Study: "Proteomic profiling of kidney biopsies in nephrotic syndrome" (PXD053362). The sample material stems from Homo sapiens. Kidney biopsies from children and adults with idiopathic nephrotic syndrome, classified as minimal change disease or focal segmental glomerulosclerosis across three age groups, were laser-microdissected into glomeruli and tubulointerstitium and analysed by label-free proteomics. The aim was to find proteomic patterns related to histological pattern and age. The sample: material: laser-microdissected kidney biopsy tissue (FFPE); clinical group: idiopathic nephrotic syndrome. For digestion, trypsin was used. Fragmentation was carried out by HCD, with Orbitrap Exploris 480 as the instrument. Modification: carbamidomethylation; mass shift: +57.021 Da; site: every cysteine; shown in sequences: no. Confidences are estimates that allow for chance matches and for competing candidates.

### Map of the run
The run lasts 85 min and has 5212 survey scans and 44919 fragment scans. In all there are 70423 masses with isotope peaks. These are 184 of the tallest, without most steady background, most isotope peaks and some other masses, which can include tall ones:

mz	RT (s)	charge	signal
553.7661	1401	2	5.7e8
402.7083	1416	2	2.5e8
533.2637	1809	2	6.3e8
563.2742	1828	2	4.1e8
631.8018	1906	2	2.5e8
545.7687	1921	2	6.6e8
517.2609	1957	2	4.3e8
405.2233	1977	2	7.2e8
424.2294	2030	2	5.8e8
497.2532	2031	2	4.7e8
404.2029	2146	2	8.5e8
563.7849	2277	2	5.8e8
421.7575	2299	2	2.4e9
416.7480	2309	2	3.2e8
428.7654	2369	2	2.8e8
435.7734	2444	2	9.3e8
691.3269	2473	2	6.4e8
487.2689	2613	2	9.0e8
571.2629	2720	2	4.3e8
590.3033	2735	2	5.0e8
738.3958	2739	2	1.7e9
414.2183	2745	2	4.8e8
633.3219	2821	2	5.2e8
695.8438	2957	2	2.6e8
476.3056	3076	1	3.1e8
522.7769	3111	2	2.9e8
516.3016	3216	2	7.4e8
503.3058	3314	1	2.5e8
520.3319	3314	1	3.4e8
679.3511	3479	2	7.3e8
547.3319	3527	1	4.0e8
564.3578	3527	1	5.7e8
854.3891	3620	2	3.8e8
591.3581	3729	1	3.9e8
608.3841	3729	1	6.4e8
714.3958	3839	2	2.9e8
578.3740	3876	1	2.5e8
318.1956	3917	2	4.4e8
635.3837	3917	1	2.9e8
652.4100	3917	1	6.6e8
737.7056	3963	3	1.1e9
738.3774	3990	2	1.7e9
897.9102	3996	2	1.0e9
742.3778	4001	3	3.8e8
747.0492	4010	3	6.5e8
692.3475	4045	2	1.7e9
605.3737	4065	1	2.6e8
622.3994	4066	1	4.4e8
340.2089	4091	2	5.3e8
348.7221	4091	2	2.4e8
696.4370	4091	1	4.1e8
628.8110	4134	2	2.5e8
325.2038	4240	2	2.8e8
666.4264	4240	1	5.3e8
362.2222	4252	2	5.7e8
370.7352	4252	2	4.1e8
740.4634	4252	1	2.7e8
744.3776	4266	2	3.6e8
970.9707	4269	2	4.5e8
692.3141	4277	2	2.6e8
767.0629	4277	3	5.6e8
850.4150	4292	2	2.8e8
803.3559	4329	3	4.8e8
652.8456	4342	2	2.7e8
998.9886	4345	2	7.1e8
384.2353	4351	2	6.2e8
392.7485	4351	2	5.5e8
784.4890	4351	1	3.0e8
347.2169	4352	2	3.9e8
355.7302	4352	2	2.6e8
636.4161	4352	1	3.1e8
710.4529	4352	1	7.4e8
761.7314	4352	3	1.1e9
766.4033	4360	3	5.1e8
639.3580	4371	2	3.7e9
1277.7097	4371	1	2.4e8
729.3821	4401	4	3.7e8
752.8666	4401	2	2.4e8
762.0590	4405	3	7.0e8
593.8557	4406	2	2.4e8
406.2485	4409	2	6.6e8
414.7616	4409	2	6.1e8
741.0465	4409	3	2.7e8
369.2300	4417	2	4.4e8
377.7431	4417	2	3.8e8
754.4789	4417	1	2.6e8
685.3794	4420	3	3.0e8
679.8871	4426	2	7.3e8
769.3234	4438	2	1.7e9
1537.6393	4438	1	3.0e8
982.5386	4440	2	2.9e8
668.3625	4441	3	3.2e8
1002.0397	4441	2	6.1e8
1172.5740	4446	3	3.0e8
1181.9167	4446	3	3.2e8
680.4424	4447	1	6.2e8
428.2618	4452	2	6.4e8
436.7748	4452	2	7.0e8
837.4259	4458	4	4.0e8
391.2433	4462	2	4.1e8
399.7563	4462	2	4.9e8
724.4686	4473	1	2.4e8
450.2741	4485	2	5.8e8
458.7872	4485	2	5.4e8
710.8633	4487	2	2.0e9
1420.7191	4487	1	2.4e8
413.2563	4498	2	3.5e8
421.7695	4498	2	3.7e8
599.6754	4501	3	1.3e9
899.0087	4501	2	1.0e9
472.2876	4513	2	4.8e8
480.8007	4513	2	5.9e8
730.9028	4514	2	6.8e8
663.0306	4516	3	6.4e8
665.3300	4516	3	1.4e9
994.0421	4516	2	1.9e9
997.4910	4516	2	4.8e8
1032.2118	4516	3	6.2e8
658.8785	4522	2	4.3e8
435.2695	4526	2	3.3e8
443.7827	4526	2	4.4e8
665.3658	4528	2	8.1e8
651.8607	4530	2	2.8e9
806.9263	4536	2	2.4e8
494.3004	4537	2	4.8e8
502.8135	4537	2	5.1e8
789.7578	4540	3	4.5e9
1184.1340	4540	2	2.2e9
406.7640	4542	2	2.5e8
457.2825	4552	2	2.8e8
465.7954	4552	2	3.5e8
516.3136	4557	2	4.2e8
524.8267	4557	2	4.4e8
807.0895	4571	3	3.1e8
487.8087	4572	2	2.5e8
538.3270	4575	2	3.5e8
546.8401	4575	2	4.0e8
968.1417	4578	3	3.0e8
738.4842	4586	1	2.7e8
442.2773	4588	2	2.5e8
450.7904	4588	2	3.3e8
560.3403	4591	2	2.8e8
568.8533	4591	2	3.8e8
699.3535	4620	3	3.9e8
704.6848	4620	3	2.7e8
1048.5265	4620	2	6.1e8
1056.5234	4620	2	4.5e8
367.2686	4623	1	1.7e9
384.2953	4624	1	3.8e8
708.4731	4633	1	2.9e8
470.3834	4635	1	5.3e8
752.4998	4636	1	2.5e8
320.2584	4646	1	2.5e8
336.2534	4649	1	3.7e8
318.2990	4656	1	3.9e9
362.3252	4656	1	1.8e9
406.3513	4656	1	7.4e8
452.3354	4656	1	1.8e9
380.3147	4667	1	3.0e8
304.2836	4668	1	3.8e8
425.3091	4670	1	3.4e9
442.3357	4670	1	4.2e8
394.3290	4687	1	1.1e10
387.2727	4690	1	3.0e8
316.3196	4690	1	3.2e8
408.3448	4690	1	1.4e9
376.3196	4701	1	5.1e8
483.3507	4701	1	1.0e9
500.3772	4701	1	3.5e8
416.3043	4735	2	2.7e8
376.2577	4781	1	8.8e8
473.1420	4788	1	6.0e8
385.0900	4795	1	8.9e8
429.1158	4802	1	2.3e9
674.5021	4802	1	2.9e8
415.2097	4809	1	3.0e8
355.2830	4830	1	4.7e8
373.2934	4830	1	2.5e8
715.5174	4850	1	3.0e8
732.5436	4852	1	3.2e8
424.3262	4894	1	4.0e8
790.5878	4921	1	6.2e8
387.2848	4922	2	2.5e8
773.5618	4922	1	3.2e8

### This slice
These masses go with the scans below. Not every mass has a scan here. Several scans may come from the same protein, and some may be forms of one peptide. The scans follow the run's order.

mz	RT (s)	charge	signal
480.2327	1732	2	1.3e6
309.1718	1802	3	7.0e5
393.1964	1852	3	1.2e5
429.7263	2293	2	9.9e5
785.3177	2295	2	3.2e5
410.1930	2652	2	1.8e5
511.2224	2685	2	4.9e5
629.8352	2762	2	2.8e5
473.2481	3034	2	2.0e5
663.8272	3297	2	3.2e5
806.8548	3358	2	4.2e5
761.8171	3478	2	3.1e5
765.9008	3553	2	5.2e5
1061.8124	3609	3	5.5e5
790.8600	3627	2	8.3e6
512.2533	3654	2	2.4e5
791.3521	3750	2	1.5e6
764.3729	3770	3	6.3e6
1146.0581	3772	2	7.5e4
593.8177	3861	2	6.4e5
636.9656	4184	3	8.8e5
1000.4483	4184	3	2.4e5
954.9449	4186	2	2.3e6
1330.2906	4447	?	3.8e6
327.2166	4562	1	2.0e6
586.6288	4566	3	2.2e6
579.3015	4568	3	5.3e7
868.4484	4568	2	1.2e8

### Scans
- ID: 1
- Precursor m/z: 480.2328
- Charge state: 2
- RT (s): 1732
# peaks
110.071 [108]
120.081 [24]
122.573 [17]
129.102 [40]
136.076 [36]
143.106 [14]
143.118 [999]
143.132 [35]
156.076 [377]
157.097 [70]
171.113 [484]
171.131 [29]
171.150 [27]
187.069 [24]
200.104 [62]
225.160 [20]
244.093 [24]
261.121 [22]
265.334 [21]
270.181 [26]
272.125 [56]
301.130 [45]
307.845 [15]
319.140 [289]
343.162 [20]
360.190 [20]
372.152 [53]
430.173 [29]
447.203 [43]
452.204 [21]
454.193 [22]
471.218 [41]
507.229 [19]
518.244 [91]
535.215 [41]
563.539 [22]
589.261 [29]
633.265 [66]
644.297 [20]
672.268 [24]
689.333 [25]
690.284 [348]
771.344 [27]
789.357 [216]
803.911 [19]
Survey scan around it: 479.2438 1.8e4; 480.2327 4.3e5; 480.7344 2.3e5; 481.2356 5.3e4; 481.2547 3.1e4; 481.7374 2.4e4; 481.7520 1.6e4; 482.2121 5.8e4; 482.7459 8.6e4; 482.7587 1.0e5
Peptide candidates:
  AVVGDAQYH | very strong
Ion assignments: 156.08 y1, 319.14 y2, 447.20 y3, 518.24 y4, 633.27 y5, 690.28 y6, 789.36 y7, 171.11 b2, 270.18 b3, 301.13 y2-H2O, 430.17 y3-NH3, 672.27 y6-H2O, 771.34 y7-H2O, 143.12 a2, 471.22 precursor-H2O^2+, 129.10 internal-VG-CO, 157.10 internal-VG, 187.07 internal-DA, 200.10 internal-AQ, 244.09 internal-GDA, 272.13 internal-VGD, 343.16 internal-VGDA, 372.15 internal-GDAQ, 110.07 imm. H, 136.08 imm. Y

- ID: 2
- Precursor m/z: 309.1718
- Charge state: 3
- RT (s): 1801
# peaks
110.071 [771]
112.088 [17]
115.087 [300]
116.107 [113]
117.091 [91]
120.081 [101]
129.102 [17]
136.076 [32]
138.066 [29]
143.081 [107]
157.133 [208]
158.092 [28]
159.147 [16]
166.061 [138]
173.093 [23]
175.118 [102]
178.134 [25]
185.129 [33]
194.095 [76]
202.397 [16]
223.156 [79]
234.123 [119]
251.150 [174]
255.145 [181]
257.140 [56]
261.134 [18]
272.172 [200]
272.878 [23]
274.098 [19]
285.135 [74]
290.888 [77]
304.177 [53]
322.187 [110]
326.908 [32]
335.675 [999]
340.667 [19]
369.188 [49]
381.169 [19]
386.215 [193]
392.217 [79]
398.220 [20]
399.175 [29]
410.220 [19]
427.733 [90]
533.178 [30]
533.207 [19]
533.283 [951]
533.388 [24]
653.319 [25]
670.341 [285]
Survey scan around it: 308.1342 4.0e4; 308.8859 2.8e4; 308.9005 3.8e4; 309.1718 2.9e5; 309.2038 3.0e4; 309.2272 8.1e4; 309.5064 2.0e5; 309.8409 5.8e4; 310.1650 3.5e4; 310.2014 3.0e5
Peptide candidates:
  AALHFNPR | very strong
Ion assignments: 175.12 y1, 272.17 y2, 386.22 y3, 533.28 y4, 670.34 y5, 335.68 y5^2+, 392.22 y6^2+, 427.73 y7^2+, 143.08 b2, 158.09 y1-NH3, 255.15 y2-NH3, 369.19 y3-NH3, 653.32 y5-NH3, 115.09 a2, 157.13 internal-AL-CO, 185.13 internal-AL, 223.16 internal-LH-CO, 251.15 internal-LH, 257.14 internal-HF-CO, 285.14 internal-HF, 322.19 internal-ALH, 398.22 internal-LHF, 399.18 internal-HFN, 110.07 imm. H, 112.09 imm. R-NH3, 120.08 imm. F

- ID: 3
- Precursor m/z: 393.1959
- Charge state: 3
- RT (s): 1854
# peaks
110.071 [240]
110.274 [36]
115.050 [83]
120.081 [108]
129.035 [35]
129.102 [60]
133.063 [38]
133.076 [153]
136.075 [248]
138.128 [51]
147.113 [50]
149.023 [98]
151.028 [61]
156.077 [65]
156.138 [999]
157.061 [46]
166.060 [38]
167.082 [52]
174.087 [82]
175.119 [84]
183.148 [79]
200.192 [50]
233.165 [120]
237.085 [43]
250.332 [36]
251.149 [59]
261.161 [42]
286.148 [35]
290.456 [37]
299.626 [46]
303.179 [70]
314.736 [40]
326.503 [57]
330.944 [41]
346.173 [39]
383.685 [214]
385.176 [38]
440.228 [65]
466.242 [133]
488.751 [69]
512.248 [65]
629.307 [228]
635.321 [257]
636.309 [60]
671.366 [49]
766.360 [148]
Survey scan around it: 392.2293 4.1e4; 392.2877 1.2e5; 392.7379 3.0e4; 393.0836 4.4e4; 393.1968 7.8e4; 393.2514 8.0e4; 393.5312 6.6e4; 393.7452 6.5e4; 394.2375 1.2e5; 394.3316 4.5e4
Peptide candidates:
  NSPLHYYQR | very strong
Ion assignments: 175.12 y1, 303.18 y2, 466.24 y3, 629.31 y4, 766.36 y5, 383.69 y5^2+, 440.23 y6^2+, 488.75 y7^2+, 286.15 y2-NH3, 174.09 a2, 110.07 imm. H, 136.08 imm. Y

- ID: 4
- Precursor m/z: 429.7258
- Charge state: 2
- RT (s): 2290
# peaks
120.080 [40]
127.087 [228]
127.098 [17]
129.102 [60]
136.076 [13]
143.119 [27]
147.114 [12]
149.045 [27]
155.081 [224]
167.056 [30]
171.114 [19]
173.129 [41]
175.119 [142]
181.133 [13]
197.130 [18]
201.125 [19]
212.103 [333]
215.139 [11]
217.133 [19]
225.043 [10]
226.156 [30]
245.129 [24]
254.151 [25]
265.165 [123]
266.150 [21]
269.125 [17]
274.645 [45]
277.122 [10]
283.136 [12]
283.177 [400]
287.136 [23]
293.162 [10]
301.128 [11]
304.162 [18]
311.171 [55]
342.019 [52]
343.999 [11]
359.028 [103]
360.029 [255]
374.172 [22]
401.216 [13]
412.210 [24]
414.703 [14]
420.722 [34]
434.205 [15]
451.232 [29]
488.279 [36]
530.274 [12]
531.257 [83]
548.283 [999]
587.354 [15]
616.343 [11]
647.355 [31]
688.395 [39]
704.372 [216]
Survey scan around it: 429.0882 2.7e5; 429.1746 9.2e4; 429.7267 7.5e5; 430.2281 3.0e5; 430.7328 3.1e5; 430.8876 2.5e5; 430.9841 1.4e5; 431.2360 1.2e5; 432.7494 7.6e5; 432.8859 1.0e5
Peptide candidates:
  GPGVPFQ(+0.98)R | very strong
Ion assignments: 175.12 y1, 304.16 y2, 451.23 y3, 548.28 y4, 274.65 y4^2+, 647.36 y5, 704.37 y6, 401.22 y7^2+, 155.08 b2, 212.10 b3, 311.17 b4, 287.14 y2-NH3, 434.21 y3-NH3, 530.27 y4-H2O, 531.26 y4-NH3, 293.16 b4-H2O, 127.09 a2, 283.18 a4, 420.72 precursor-H2O^2+, 197.13 internal-VP, 217.13 internal-PF-CO, 245.13 internal-PF, 254.15 internal-PGV, 374.17 internal-PFQ(+0.98), 120.08 imm. F

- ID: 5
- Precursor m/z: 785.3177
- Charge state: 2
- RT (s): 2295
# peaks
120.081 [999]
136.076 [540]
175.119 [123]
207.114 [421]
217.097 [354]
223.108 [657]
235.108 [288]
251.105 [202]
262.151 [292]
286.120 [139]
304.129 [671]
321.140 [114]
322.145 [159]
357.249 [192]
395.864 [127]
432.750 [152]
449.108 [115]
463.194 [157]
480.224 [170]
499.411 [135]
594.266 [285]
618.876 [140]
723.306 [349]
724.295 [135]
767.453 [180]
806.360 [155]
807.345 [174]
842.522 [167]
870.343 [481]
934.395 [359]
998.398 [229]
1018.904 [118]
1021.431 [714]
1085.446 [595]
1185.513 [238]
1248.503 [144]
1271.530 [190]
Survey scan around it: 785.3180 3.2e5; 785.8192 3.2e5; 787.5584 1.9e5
Peptide candidates:
  FSSYSQM(+15.99)ENW(+31.99)SR | strong
Ion assignments: 175.12 y1, 262.15 y2, 480.22 y3, 594.27 y4, 723.31 y5, 870.34 y6, 998.40 y7, 1085.45 y8, 1248.50 y9, 235.11 b2, 322.15 b3, 463.19 y3-NH3, 1021.43 y8-CH4SO, 1271.53 y10-CH4SO, 217.10 b2-H2O, 304.13 b3-H2O, 207.11 a2, 223.11 internal-SY-CO, 251.11 internal-SY, 120.08 imm. F, 136.08 imm. Y

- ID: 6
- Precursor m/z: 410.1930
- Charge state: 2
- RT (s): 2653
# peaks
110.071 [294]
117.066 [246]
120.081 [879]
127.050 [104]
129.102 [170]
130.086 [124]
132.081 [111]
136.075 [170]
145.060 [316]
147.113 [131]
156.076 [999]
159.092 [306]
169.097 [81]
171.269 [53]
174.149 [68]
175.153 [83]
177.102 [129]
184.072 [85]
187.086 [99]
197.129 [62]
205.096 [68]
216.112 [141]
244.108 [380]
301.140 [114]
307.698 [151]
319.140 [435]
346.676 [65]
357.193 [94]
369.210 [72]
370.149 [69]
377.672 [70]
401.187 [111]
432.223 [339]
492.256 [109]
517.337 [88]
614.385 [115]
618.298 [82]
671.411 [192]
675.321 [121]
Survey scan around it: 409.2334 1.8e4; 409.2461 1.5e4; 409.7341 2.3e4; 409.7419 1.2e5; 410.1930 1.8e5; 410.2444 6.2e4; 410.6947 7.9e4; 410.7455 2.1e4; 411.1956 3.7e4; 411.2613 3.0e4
Peptide candidates:
  GSGWLYH | very strong
Ion assignments: 156.08 y1, 319.14 y2, 432.22 y3, 618.30 y4, 675.32 y5, 145.06 b2, 127.05 b2-H2O, 184.07 b3-H2O, 370.15 b4-H2O, 117.07 a2, 401.19 precursor-H2O^2+, 216.11 internal-GW-CO, 244.11 internal-GW, 357.19 internal-GWL, 110.07 imm. H, 136.08 imm. Y, 159.09 imm. W

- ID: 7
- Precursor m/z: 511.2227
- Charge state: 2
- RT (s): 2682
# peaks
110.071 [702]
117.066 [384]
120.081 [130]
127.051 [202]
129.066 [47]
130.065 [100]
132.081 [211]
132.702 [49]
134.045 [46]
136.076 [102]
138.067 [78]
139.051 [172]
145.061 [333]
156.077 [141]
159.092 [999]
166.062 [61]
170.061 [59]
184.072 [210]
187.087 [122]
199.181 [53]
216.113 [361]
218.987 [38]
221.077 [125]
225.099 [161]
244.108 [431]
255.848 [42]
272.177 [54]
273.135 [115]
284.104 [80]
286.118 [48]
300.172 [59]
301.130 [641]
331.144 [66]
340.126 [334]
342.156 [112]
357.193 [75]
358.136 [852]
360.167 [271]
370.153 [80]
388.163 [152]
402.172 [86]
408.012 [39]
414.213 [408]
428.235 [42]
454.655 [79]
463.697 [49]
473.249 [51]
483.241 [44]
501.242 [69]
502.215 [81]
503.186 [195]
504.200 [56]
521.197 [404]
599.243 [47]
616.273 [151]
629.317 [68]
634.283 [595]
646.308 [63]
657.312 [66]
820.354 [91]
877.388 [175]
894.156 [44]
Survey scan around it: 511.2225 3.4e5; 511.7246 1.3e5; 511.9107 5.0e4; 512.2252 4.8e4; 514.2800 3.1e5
Relative to scan 6, the neutral mass is about 202.06 Da heavier. Recurring here: that scan's b2. Moved by the same mass: scan 6's y1 to 358.14 (y3 here), y2 to 521.20 (y4 here), y3 to 634.28 (y5 here), y4 to 820.35 (y6 here), y5 to 877.39 (y7 here).
Peptide candidates:
  GSGWLYHSD | very strong
Ion assignments: 134.05 y1, 221.08 y2, 358.14 y3, 521.20 y4, 634.28 y5, 820.35 y6, 877.39 y7, 145.06 b2, 388.16 b4, 501.24 b5, 340.13 y3-H2O, 503.19 y4-H2O, 616.27 y5-H2O, 127.05 b2-H2O, 184.07 b3-H2O, 370.15 b4-H2O, 483.24 b5-H2O, 646.31 b6-H2O, 117.07 a2, 360.17 a4, 473.25 a5, 502.22 precursor-H2O^2+, 216.11 internal-GW-CO, 225.10 internal-HS, 244.11 internal-GW, 272.18 internal-WL-CO, 273.14 internal-YH-CO, 300.17 internal-WL, 301.13 internal-YH, 357.19 internal-GWL, 414.21 internal-LYH, 110.07 imm. H, 136.08 imm. Y, 159.09 imm. W

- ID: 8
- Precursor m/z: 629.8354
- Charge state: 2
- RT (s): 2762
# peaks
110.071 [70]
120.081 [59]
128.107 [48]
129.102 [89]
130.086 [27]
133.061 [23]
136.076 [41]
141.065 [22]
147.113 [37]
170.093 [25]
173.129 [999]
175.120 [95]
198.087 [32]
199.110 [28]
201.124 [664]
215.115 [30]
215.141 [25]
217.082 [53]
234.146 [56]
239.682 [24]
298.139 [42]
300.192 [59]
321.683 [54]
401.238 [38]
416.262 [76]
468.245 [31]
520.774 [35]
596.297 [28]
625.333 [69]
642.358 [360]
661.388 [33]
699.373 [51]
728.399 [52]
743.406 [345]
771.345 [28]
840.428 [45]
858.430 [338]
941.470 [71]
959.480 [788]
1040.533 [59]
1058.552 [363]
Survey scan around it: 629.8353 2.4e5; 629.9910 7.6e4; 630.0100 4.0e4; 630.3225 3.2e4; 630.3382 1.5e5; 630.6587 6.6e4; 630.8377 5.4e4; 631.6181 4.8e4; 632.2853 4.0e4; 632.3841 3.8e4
Peptide candidates:
  SIVTDTPELQR | very strong
Ion assignments: 175.12 y1, 416.26 y3, 642.36 y5, 321.68 y5^2+, 743.41 y6, 858.43 y7, 959.48 y8, 1058.55 y9, 201.12 b2, 300.19 b3, 401.24 b4, 625.33 y5-NH3, 840.43 y7-H2O, 941.47 y8-H2O, 1040.53 y9-H2O, 520.77 y9-H2O^2+, 173.13 a2, 217.08 internal-TD, 468.25 internal-PELQ

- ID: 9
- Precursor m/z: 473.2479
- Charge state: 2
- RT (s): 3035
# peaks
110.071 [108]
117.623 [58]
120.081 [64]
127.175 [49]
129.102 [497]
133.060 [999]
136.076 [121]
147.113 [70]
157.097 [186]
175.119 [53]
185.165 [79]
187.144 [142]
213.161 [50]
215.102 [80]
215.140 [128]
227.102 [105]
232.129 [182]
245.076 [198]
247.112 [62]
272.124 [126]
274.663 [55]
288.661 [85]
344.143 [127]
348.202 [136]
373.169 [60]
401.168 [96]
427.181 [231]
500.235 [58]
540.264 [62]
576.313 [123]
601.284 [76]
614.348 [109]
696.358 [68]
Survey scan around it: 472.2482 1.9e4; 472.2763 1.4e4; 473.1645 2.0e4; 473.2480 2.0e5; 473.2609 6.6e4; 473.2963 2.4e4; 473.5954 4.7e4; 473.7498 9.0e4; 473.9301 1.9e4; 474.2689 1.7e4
Peptide candidates:
  GVDEVTIVN | very strong
Ion assignments: 133.06 y1, 232.13 y2, 157.10 b2, 272.12 b3, 401.17 b4, 500.24 b5, 601.28 b6, 215.10 y2-NH3, 696.36 b7-H2O, 129.10 a2, 373.17 a4, 185.17 internal-IV-CO, 187.14 internal-TI-CO, 213.16 internal-IV, 215.14 internal-TI, 245.08 internal-DE, 344.14 internal-VDE

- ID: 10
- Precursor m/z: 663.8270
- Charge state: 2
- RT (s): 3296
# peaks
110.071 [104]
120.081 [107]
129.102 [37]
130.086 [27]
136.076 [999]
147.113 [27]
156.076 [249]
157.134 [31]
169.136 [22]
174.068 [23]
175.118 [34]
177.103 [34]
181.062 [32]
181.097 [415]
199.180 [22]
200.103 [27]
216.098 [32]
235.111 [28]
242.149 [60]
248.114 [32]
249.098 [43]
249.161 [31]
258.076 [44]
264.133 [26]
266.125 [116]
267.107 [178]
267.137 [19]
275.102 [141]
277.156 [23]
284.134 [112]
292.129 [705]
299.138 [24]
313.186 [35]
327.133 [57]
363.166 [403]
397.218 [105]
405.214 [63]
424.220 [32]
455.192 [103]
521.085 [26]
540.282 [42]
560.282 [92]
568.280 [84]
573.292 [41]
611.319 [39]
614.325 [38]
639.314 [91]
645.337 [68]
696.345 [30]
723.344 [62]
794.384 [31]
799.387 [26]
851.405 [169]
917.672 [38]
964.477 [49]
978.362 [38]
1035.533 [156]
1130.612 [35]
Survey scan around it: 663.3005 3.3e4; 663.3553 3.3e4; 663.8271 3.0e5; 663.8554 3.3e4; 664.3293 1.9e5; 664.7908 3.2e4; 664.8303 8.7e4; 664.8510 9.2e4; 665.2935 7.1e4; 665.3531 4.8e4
Peptide candidates:
  YQAIGAYYIQH | very strong
Ion assignments: 156.08 y1, 284.13 y2, 397.22 y3, 560.28 y4, 723.34 y5, 794.38 y6, 851.41 y7, 964.48 y8, 1035.53 y9, 292.13 b2, 363.17 b3, 266.13 y2-H2O, 267.11 y2-NH3, 275.10 b2-NH3, 264.13 a2, 200.10 internal-QA, 242.15 internal-IQ, 249.16 internal-YI-CO, 277.16 internal-YI, 299.14 internal-YY-CO, 313.19 internal-QAI, 327.13 internal-YY, 405.21 internal-YIQ, 455.19 internal-GAYY, 568.28 internal-YYIQ, 110.07 imm. H, 136.08 imm. Y

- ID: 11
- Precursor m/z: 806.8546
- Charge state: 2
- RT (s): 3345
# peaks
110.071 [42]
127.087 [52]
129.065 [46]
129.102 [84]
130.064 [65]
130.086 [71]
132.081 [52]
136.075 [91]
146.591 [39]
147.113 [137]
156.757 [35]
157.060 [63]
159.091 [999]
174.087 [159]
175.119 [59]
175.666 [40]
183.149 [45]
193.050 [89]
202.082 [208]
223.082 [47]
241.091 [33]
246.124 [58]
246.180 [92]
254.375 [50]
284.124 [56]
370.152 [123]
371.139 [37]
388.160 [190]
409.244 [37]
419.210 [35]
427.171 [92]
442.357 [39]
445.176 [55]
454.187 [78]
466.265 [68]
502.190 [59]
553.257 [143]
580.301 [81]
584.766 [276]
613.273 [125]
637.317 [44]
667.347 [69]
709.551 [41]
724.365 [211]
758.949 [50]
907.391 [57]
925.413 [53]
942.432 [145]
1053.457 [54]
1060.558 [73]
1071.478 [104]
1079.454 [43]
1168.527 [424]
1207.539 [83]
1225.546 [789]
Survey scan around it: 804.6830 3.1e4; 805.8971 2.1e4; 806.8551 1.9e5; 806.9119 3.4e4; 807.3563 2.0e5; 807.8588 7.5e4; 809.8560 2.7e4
Peptide candidates:
  NSWGPEW(+31.99)GSNGYVK | strong
Ion assignments: 147.11 y1, 246.18 y2, 409.24 y3, 466.27 y4, 580.30 y5, 667.35 y6, 724.37 y7, 942.43 y8, 1071.48 y9, 1168.53 y10, 584.77 y10^2+, 1225.55 y11, 613.27 y11^2+, 202.08 b2, 388.16 b3, 445.18 b4, 129.10 y1-H2O, 130.09 y1-NH3, 925.41 y8-NH3, 1053.46 y9-H2O, 1207.54 y11-H2O, 370.15 b3-H2O, 371.14 b3-NH3, 427.17 b4-H2O, 174.09 a2, 284.12 internal-GPE, 502.19 internal-GPEW(+31.99), 136.08 imm. Y, 159.09 imm. W

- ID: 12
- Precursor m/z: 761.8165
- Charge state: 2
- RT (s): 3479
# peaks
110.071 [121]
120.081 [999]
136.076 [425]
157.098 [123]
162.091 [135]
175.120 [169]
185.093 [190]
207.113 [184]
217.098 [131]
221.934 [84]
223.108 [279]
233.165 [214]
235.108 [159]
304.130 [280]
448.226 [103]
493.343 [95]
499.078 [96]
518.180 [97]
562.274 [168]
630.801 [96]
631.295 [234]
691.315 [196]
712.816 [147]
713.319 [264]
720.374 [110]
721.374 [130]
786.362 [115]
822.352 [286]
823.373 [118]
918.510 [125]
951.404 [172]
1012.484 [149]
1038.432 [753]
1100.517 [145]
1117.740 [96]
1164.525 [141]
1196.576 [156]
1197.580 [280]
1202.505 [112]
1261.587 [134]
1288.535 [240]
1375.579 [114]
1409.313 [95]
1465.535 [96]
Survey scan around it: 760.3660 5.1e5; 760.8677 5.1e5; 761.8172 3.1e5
Against scan 5, this peptide measures about 47.00 Da lighter. The peaks in common include scan 5's b2 and y1. Moved by the same mass: that scan's y7 to 951.40, y8 to 1038.43.
Peptide candidates:
  FSSYSQ(+0.98)MENWSR | very strong
Ion assignments: 175.12 y1, 448.23 y3, 562.27 y4, 691.32 y5, 822.35 y6, 951.40 y7, 1038.43 y8, 1288.54 y10, 1375.58 y11, 235.11 b2, 217.10 b2-H2O, 304.13 b3-H2O, 207.11 a2, 120.08 imm. F, 136.08 imm. Y

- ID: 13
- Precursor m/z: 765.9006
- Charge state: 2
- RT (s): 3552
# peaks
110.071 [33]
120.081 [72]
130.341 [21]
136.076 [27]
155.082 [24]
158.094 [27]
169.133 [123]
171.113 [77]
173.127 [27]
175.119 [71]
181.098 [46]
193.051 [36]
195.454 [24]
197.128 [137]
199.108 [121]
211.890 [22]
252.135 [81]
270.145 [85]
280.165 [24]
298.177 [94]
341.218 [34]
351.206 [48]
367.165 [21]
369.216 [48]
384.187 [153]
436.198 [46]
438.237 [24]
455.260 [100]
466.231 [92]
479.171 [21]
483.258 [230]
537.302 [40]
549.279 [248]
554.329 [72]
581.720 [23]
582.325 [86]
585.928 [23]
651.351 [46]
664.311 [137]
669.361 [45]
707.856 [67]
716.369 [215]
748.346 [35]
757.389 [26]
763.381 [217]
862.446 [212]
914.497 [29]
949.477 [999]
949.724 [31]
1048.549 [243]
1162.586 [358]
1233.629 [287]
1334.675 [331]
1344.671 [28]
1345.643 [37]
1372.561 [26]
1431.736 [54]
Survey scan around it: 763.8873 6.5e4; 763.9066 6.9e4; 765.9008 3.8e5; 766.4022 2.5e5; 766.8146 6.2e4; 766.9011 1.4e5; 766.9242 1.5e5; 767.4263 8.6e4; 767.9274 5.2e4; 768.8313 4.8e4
Peptide candidates:
  VPTANVSVVDLTCR | very strong
Ion assignments: 175.12 y1, 436.20 y3, 549.28 y4, 664.31 y5, 763.38 y6, 862.45 y7, 949.48 y8, 1048.55 y9, 1162.59 y10, 1233.63 y11, 1334.68 y12, 1431.74 y13, 716.37 y13^2+, 197.13 b2, 298.18 b3, 369.22 b4, 483.26 b5, 582.33 b6, 669.36 b7, 158.09 y1-NH3, 707.86 y13-NH3^2+, 280.17 b3-H2O, 351.21 b4-H2O, 466.23 b5-NH3, 651.35 b7-H2O, 169.13 a2, 341.22 a4, 455.26 a5, 554.33 a6, 757.39 precursor-NH3^2+, 171.11 internal-PT-CO, 181.10 internal-PT-H2O, 199.11 internal-PT, 252.14 internal-PTA-H2O, 270.15 internal-PTA, 384.19 internal-PTAN

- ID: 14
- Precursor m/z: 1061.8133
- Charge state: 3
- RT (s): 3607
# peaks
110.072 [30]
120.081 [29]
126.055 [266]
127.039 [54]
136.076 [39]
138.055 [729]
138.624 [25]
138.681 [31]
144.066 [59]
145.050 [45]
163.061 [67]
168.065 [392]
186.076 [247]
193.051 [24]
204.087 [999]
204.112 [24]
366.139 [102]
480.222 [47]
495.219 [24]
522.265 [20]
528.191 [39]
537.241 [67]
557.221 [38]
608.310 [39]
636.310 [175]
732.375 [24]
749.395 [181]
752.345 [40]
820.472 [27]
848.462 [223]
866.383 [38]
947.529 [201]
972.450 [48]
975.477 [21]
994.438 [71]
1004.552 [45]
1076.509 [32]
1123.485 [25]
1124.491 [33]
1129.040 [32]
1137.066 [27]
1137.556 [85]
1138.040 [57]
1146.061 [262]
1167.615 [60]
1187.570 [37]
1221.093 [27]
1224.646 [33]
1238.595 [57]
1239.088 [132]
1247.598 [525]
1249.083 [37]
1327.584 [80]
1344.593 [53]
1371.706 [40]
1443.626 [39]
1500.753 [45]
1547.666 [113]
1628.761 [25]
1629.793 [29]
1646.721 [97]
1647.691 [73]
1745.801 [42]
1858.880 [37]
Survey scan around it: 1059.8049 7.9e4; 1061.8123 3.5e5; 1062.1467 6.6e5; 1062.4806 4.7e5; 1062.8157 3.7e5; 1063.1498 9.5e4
Peptide candidates:
  NLDHGVLVVGYGFEGANSN(+892.32)NSK | strong
Ion assignments: 1124.49 y11, 1344.59 y13, 480.22 b4, 537.24 b5, 636.31 b6, 749.40 b7, 848.46 b8, 947.53 b9, 1004.55 b10, 1167.62 b11, 1224.65 b12, 1371.71 b13, 1500.75 b14, 732.38 b7-NH3, 820.47 a8, 138.06 HexNAc fragment oxonium, 144.07 HexNAc fragment oxonium, 168.07 HexNAc-2H2O oxonium, 186.08 HexNAc-H2O oxonium, 204.09 HexNAc oxonium, 366.14 HexHexNAc oxonium, 528.19 Hex2HexNAc oxonium, 1146.06 Y0^2+, 1247.60 Y1^2+, 110.07 imm. H, 120.08 imm. F, 136.08 imm. Y

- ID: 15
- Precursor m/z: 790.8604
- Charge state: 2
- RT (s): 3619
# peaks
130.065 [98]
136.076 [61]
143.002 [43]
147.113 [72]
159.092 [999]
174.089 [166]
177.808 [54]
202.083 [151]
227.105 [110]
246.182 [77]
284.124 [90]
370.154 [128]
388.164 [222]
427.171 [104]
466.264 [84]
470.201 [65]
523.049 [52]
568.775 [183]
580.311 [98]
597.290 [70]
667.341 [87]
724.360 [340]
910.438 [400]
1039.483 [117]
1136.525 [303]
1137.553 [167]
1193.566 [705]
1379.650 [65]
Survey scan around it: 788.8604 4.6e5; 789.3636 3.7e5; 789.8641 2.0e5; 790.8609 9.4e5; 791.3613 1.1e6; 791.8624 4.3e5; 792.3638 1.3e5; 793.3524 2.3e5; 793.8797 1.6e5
Relative to scan 11, this peptide measures about 31.99 Da lighter. Recurring here: that scan's b2, b3, y1, y2, y4, y5, y6 and y7. Shifted by that mass, divided by the ion's charge: scan 11's y8 to 910.44, y9 to 1039.48, y10 to 1136.53, y10^2+ to 568.78, y11 to 1193.57.
Peptide candidates:
  NSWGPEWGSNGYVK | very strong
Ion assignments: 147.11 y1, 246.18 y2, 466.26 y4, 580.31 y5, 667.34 y6, 724.36 y7, 910.44 y8, 1039.48 y9, 1136.53 y10, 568.78 y10^2+, 1193.57 y11, 597.29 y11^2+, 1379.65 y12, 202.08 b2, 388.16 b3, 370.15 b3-H2O, 427.17 b4-H2O, 174.09 a2, 227.11 internal-PE, 284.12 internal-GPE, 470.20 internal-WGPE, 136.08 imm. Y, 159.09 imm. W

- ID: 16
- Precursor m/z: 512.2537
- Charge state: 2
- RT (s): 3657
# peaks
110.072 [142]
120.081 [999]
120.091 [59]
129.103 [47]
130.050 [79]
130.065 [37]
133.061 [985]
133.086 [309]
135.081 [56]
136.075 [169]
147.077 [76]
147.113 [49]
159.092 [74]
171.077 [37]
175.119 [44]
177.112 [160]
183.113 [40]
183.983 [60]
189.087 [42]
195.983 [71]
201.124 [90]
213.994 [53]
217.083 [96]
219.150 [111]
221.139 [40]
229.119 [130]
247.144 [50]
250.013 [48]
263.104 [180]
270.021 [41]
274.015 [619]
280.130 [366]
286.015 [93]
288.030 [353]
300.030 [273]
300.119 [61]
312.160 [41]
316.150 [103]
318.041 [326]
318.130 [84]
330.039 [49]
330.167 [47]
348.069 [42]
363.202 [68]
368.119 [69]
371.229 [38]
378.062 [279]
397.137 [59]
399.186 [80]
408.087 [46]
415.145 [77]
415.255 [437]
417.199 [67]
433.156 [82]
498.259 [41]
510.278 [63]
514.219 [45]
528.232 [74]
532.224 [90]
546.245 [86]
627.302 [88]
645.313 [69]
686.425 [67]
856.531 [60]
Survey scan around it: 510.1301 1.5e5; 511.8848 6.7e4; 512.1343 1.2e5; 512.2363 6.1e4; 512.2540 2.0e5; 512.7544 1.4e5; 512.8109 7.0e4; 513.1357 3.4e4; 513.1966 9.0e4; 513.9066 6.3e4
Peptide candidates:
  LDTSEVVFN | very strong
Ion assignments: 133.06 y1, 280.13 y2, 229.12 b2, 330.17 b3, 417.20 b4, 546.25 b5, 645.31 b6, 263.10 y2-NH3, 312.16 b3-H2O, 399.19 b4-H2O, 528.23 b5-H2O, 627.30 b6-H2O, 201.12 a2, 300.12 internal-TSE-H2O, 316.15 internal-SEV, 318.13 internal-TSE, 433.16 internal-DTSE, 120.08 imm. F

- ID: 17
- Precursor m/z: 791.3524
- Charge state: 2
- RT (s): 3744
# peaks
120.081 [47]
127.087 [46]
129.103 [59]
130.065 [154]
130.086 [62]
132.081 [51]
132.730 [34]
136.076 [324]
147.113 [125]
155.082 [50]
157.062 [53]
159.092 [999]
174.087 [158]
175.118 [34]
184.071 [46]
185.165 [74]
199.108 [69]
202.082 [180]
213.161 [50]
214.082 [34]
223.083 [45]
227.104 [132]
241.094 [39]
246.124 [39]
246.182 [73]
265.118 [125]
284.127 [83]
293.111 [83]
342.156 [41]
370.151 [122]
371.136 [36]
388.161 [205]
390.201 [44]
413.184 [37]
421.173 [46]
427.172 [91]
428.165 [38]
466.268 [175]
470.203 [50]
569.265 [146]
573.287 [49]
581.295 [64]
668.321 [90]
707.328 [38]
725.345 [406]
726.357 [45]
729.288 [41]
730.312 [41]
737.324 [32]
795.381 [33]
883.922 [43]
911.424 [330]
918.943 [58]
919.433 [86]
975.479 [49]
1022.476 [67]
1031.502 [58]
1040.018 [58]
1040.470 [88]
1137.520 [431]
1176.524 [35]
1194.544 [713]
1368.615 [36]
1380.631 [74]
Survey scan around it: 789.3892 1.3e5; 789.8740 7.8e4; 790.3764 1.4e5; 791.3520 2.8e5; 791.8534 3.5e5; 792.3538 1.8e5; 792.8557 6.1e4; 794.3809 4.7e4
Relative to scan 15, this peptide measures about 0.98 Da heavier. Shared peaks include that scan's b2, b3, y1, y2 and y4. Shifted by that mass: scan 15's y5 to 581.30, y6 to 668.32, y7 to 725.35, y8 to 911.42, y9 to 1040.47.
Peptide candidates:
  NSWGPEWGSN(+0.98)GYVK | very strong
Ion assignments: 147.11 y1, 246.18 y2, 466.27 y4, 581.30 y5, 668.32 y6, 725.35 y7, 911.42 y8, 1040.47 y9, 1137.52 y10, 569.27 y10^2+, 1194.54 y11, 1380.63 y12, 202.08 b2, 388.16 b3, 129.10 y1-H2O, 130.09 y1-NH3, 707.33 y7-H2O, 1176.52 y11-H2O, 184.07 b2-H2O, 370.15 b3-H2O, 371.14 b3-NH3, 427.17 b4-H2O, 174.09 a2, 127.09 internal-GP-CO, 155.08 internal-GP, 199.11 internal-PE-CO, 227.10 internal-PE, 413.18 internal-PEW, 470.20 internal-WGPE, 136.08 imm. Y, 159.09 imm. W

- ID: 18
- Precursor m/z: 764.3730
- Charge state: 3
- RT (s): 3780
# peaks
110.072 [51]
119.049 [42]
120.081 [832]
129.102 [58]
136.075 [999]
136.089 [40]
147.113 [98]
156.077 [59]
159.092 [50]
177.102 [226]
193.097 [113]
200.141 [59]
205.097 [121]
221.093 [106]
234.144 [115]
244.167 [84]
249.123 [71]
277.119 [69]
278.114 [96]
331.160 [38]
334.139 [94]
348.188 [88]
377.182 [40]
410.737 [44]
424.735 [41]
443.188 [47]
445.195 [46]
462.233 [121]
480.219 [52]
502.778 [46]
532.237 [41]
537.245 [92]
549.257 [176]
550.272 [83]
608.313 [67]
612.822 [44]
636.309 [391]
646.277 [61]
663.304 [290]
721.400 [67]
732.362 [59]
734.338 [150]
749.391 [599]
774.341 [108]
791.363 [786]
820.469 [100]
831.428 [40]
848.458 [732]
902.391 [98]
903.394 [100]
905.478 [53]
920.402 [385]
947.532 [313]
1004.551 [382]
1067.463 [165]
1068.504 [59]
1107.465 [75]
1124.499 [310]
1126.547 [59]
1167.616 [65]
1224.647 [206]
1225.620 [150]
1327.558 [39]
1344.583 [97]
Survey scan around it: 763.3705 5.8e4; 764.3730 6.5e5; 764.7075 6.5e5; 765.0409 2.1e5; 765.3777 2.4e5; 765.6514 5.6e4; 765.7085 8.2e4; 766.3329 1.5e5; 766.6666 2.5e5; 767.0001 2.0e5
Peptide candidates:
  NLDHGVLVVGYGFEGANSNNSK | very strong
Ion assignments: 147.11 y1, 234.14 y2, 348.19 y3, 462.23 y4, 549.26 y5, 663.30 y6, 734.34 y7, 791.36 y8, 920.40 y9, 1067.46 y10, 1124.50 y11, 1344.58 y13, 480.22 b4, 537.25 b5, 636.31 b6, 749.39 b7, 848.46 b8, 424.74 b8^2+, 947.53 b9, 1004.55 b10, 502.78 b10^2+, 1167.62 b11, 1224.65 b12, 612.82 b12^2+, 129.10 y1-H2O, 331.16 y3-NH3, 532.24 y5-NH3, 646.28 y6-NH3, 774.34 y8-NH3, 902.39 y9-H2O, 903.39 y9-NH3, 1107.47 y11-NH3, 1327.56 y13-NH3, 732.36 b7-NH3, 831.43 b8-NH3, 200.14 a2, 608.31 a6, 721.40 a7, 820.47 a8, 177.10 internal-GF-CO, 193.10 internal-GY-CO, 205.10 internal-GF, 221.09 internal-GY, 249.12 internal-FE-CO, 277.12 internal-FE, 278.11 internal-GYG, 334.14 internal-GFE, 377.18 internal-VGYG, 110.07 imm. H, 120.08 imm. F, 136.08 imm. Y

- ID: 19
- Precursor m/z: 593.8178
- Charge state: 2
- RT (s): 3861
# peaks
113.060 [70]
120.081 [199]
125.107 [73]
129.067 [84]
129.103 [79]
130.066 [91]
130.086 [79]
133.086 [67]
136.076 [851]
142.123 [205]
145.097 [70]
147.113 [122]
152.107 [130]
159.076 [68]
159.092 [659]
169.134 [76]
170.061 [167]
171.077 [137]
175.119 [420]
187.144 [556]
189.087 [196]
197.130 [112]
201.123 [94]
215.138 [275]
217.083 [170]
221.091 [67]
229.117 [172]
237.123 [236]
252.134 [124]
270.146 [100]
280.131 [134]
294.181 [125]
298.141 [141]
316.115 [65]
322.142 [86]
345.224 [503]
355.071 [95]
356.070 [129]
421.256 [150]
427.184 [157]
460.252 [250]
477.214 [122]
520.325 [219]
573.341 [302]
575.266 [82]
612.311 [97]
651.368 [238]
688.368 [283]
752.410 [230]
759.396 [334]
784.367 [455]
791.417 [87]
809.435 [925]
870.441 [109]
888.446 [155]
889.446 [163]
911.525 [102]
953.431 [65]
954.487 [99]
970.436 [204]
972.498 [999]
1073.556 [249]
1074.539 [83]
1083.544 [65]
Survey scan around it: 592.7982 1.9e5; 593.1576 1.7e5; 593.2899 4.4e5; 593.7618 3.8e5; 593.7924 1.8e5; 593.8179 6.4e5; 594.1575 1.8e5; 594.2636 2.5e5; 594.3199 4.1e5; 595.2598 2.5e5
Peptide candidates:
  LTYGTMVFVR | very strong
Ion assignments: 175.12 y1, 421.26 y3, 520.33 y4, 651.37 y5, 752.41 y6, 809.44 y7, 972.50 y8, 1073.56 y9, 215.14 b2, 791.42 y7-H2O, 954.49 y8-H2O, 197.13 b2-H2O, 187.14 a2, 159.08 internal-GT, 221.09 internal-YG, 322.14 internal-TYG, 120.08 imm. F, 136.08 imm. Y

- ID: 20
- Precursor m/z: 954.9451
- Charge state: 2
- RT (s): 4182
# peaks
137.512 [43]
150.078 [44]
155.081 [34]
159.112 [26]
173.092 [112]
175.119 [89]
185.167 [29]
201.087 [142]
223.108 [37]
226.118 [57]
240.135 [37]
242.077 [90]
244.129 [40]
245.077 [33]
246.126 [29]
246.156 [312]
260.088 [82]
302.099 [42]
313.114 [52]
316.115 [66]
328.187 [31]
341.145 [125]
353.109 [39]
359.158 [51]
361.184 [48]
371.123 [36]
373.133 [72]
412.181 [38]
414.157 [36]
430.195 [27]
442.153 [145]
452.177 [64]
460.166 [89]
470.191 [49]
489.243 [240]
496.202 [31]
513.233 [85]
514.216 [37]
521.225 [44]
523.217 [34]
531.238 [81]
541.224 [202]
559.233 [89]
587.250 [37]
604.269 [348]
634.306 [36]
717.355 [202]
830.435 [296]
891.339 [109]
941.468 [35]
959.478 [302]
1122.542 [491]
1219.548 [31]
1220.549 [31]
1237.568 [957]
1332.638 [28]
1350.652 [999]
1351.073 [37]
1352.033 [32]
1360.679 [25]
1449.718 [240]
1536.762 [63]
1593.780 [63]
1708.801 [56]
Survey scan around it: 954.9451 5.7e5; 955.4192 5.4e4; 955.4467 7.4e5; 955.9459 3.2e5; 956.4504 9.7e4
Peptide candidates:
  AEDGSVIDYELIDQDAR | very strong
Ion assignments: 175.12 y1, 246.16 y2, 361.18 y3, 489.24 y4, 604.27 y5, 717.36 y6, 830.44 y7, 959.48 y8, 1122.54 y9, 1237.57 y10, 1350.65 y11, 1449.72 y12, 1536.76 y13, 1593.78 y14, 1708.80 y15, 201.09 b2, 316.12 b3, 373.13 b4, 460.17 b5, 559.23 b6, 587.25 y5-NH3, 941.47 y8-H2O, 1219.55 y10-H2O, 1220.55 y10-NH3, 1332.64 y11-H2O, 442.15 b5-H2O, 541.22 b6-H2O, 173.09 a2, 531.24 a6, 226.12 internal-GSV-H2O, 242.08 internal-DGS-H2O, 244.13 internal-GSV, 245.08 internal-ED, 260.09 internal-DGS, 302.10 internal-EDG, 328.19 internal-VID, 359.16 internal-DGSV, 521.23 internal-IDYE

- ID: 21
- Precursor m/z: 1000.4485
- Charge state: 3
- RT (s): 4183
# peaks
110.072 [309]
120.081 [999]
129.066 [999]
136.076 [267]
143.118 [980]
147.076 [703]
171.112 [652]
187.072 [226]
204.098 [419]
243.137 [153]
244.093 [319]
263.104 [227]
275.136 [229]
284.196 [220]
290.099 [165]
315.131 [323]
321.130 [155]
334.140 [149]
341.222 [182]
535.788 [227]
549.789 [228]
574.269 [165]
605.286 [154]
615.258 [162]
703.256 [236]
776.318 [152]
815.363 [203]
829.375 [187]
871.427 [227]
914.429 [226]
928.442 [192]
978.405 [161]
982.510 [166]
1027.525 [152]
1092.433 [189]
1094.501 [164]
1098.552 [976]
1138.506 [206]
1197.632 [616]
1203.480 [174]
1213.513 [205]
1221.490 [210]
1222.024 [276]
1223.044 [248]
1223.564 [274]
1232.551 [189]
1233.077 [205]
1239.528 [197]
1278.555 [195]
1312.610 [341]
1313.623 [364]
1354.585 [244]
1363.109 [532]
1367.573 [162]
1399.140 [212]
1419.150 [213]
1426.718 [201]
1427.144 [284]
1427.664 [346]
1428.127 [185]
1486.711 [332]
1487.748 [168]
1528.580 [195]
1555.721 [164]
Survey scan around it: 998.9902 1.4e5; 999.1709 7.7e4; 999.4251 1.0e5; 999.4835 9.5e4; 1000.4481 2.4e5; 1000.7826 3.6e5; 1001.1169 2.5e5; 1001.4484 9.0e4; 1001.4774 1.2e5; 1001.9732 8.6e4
Peptide candidates:
  GILGYTEHQVVSSDFNSDTHSSTFDAGAG | strong
Ion assignments: 147.08 y2, 204.10 y3, 275.14 y4, 171.11 b2, 284.20 b3, 341.22 b4, 871.43 b8, 1098.55 b10, 549.79 b10^2+, 1197.63 b11, 1486.71 b14, 1094.50 b20^2+, 1363.11 b25^2+, 1427.14 b27^2+, 129.07 y2-H2O, 1239.53 y24-H2O^2+, 1223.04 b23-H2O^2+, 1223.56 b23-NH3^2+, 1354.59 b25-NH3^2+, 143.12 a2, 187.07 internal-DA, 244.09 internal-DAG, 263.10 internal-DF, 290.10 internal-SSD, 315.13 internal-DAGA, 334.14 internal-FDA, 110.07 imm. H, 120.08 imm. F, 136.08 imm. Y

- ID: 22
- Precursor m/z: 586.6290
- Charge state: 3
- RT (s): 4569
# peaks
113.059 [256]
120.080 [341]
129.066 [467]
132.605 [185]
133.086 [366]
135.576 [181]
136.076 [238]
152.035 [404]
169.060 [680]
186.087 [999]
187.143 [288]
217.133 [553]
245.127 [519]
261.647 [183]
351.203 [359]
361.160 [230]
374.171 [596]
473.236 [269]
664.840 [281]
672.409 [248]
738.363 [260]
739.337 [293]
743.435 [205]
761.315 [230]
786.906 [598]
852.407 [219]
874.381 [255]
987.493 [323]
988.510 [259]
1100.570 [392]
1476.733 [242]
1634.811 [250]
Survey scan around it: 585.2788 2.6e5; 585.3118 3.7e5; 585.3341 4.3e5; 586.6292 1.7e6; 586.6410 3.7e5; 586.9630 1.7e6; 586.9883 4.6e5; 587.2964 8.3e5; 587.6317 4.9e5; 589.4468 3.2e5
Peptide candidates:
  GQPFEVLIIASDDGFK with a sodium ion in place of a proton (+21.982 Da) (unlocalised) | strong
Ion assignments: 351.20 y3, 761.32 y7, 874.38 y8, 987.49 y9, 1100.57 y10, 664.84 y12^2+, 738.36 y13^2+, 786.91 y14^2+, 186.09 b2, 169.06 b2-NH3, 217.13 internal-PF-CO, 245.13 internal-PF, 374.17 internal-PFE, 120.08 imm. F

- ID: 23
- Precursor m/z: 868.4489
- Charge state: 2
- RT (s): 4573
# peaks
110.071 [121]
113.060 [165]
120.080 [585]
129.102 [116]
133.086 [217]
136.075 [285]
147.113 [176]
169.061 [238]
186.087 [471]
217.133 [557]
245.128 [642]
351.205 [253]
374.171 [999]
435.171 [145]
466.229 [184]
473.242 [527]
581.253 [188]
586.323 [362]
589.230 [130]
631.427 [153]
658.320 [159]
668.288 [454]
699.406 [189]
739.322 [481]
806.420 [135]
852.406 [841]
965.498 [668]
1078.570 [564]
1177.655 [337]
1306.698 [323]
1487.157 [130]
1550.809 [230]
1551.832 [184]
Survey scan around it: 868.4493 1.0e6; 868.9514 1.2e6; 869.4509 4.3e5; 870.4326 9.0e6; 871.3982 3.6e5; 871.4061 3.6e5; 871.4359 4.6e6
Against scan 22, this peptide measures about 21.98 Da lighter. Recurring here: scan 22's b2 and y3. Moved by the same mass: scan 22's y7 to 739.32, y8 to 852.41, y9 to 965.50, y10 to 1078.57.
Peptide candidates:
  GQPFEVLIIASDDGFK | very strong
Ion assignments: 147.11 y1, 351.21 y3, 466.23 y4, 581.25 y5, 668.29 y6, 739.32 y7, 852.41 y8, 965.50 y9, 1078.57 y10, 1177.66 y11, 1306.70 y12, 1550.81 y14, 186.09 b2, 658.32 b6, 129.10 y1-H2O, 169.06 b2-NH3, 217.13 internal-PF-CO, 245.13 internal-PF, 374.17 internal-PFE, 473.24 internal-PFEV, 586.32 internal-PFEVL, 699.41 internal-PFEVLI, 120.08 imm. F

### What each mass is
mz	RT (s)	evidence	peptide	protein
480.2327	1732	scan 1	AVVGDAQYH	LGALS7
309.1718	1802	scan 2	AALHFNPR	LGALS7
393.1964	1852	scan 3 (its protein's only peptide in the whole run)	NSPLHYYQR	TMEM45B (rests on one peptide)
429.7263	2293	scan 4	GPGVPFQ(+0.98)R	LGALS7
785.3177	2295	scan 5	FSSYSQM(+15.99)ENW(+31.99)SR	PKP1
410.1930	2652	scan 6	GSGWLYH	PKP1
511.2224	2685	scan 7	GSGWLYHSD	PKP1
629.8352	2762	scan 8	SIVTDTPELQR	NEBL
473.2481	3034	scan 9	GVDEVTIVN	ANXA2 (or a close relative)
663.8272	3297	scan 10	YQAIGAYYIQH	PKP1
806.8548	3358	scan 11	NSWGPEW(+31.99)GSNGYVK	CTSV
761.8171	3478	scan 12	FSSYSQ(+0.98)MENWSR	PKP1
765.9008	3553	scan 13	VPTANVSVVDLTCR	GAPDH
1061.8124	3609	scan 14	NLDHGVLVVGYGFEGANSN(+892.32)NSK	CTSV
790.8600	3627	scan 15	NSWGPEWGSNGYVK	CTSV
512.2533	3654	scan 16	LDTSEVVFN	LGALS7
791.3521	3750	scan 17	NSWGPEWGSN(+0.98)GYVK	CTSV
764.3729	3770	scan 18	NLDHGVLVVGYGFEGANSNNSK	CTSV
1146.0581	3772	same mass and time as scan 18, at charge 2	NLDHGVLVVGYGFEGANSNNSK	CTSV
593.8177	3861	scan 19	LTYGTMVFVR	ACOX1
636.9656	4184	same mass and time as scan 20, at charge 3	AEDGSVIDYELIDQDAR	ANXA2
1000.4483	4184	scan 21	GILGYTEHQVVSSDFNSDTHSSTFDAGAG	GAPDH
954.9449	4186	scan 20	AEDGSVIDYELIDQDAR	ANXA2
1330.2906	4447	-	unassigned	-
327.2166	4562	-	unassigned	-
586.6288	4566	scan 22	GQPFEVLIIASDDGFK + a sodium ion in place of a proton (+21.982 Da) (site open)	LGALS7
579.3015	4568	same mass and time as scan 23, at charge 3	GQPFEVLIIASDDGFK	LGALS7
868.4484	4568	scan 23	GQPFEVLIIASDDGFK	LGALS7

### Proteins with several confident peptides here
- Scans 1, 2, 4, 16, 22 and 23: 5 peptides of Galectin-7 (LGALS7, P47929). These scans cover residues 47-63 and 76-108 of its 136 residues.
- Scans 5, 6, 7, 10 and 12: 4 peptides of Plakophilin-1 (PKP1, Q13835). These scans cover residues 117-128, 261-271 and 539-547 of its 747 residues.
- Scans 9 and 20: 2 peptides of Annexin A2 (ANXA2, P07355). These scans cover residues 50-58 and 180-196 of its 339 residues. 1 of the peptides could also come from a close relative.
- Scans 11, 14, 15, 17 and 18: 2 peptides of Cathepsin L2 (CTSV, O60911). These scans cover residues 274-295 and 301-314 of its 334 residues.
- Scans 13 and 21: 2 peptides of Glyceraldehyde-3-phosphate dehydrogenase (GAPDH, P04406). These scans cover residues 235-248 and 272-300 of its 335 residues.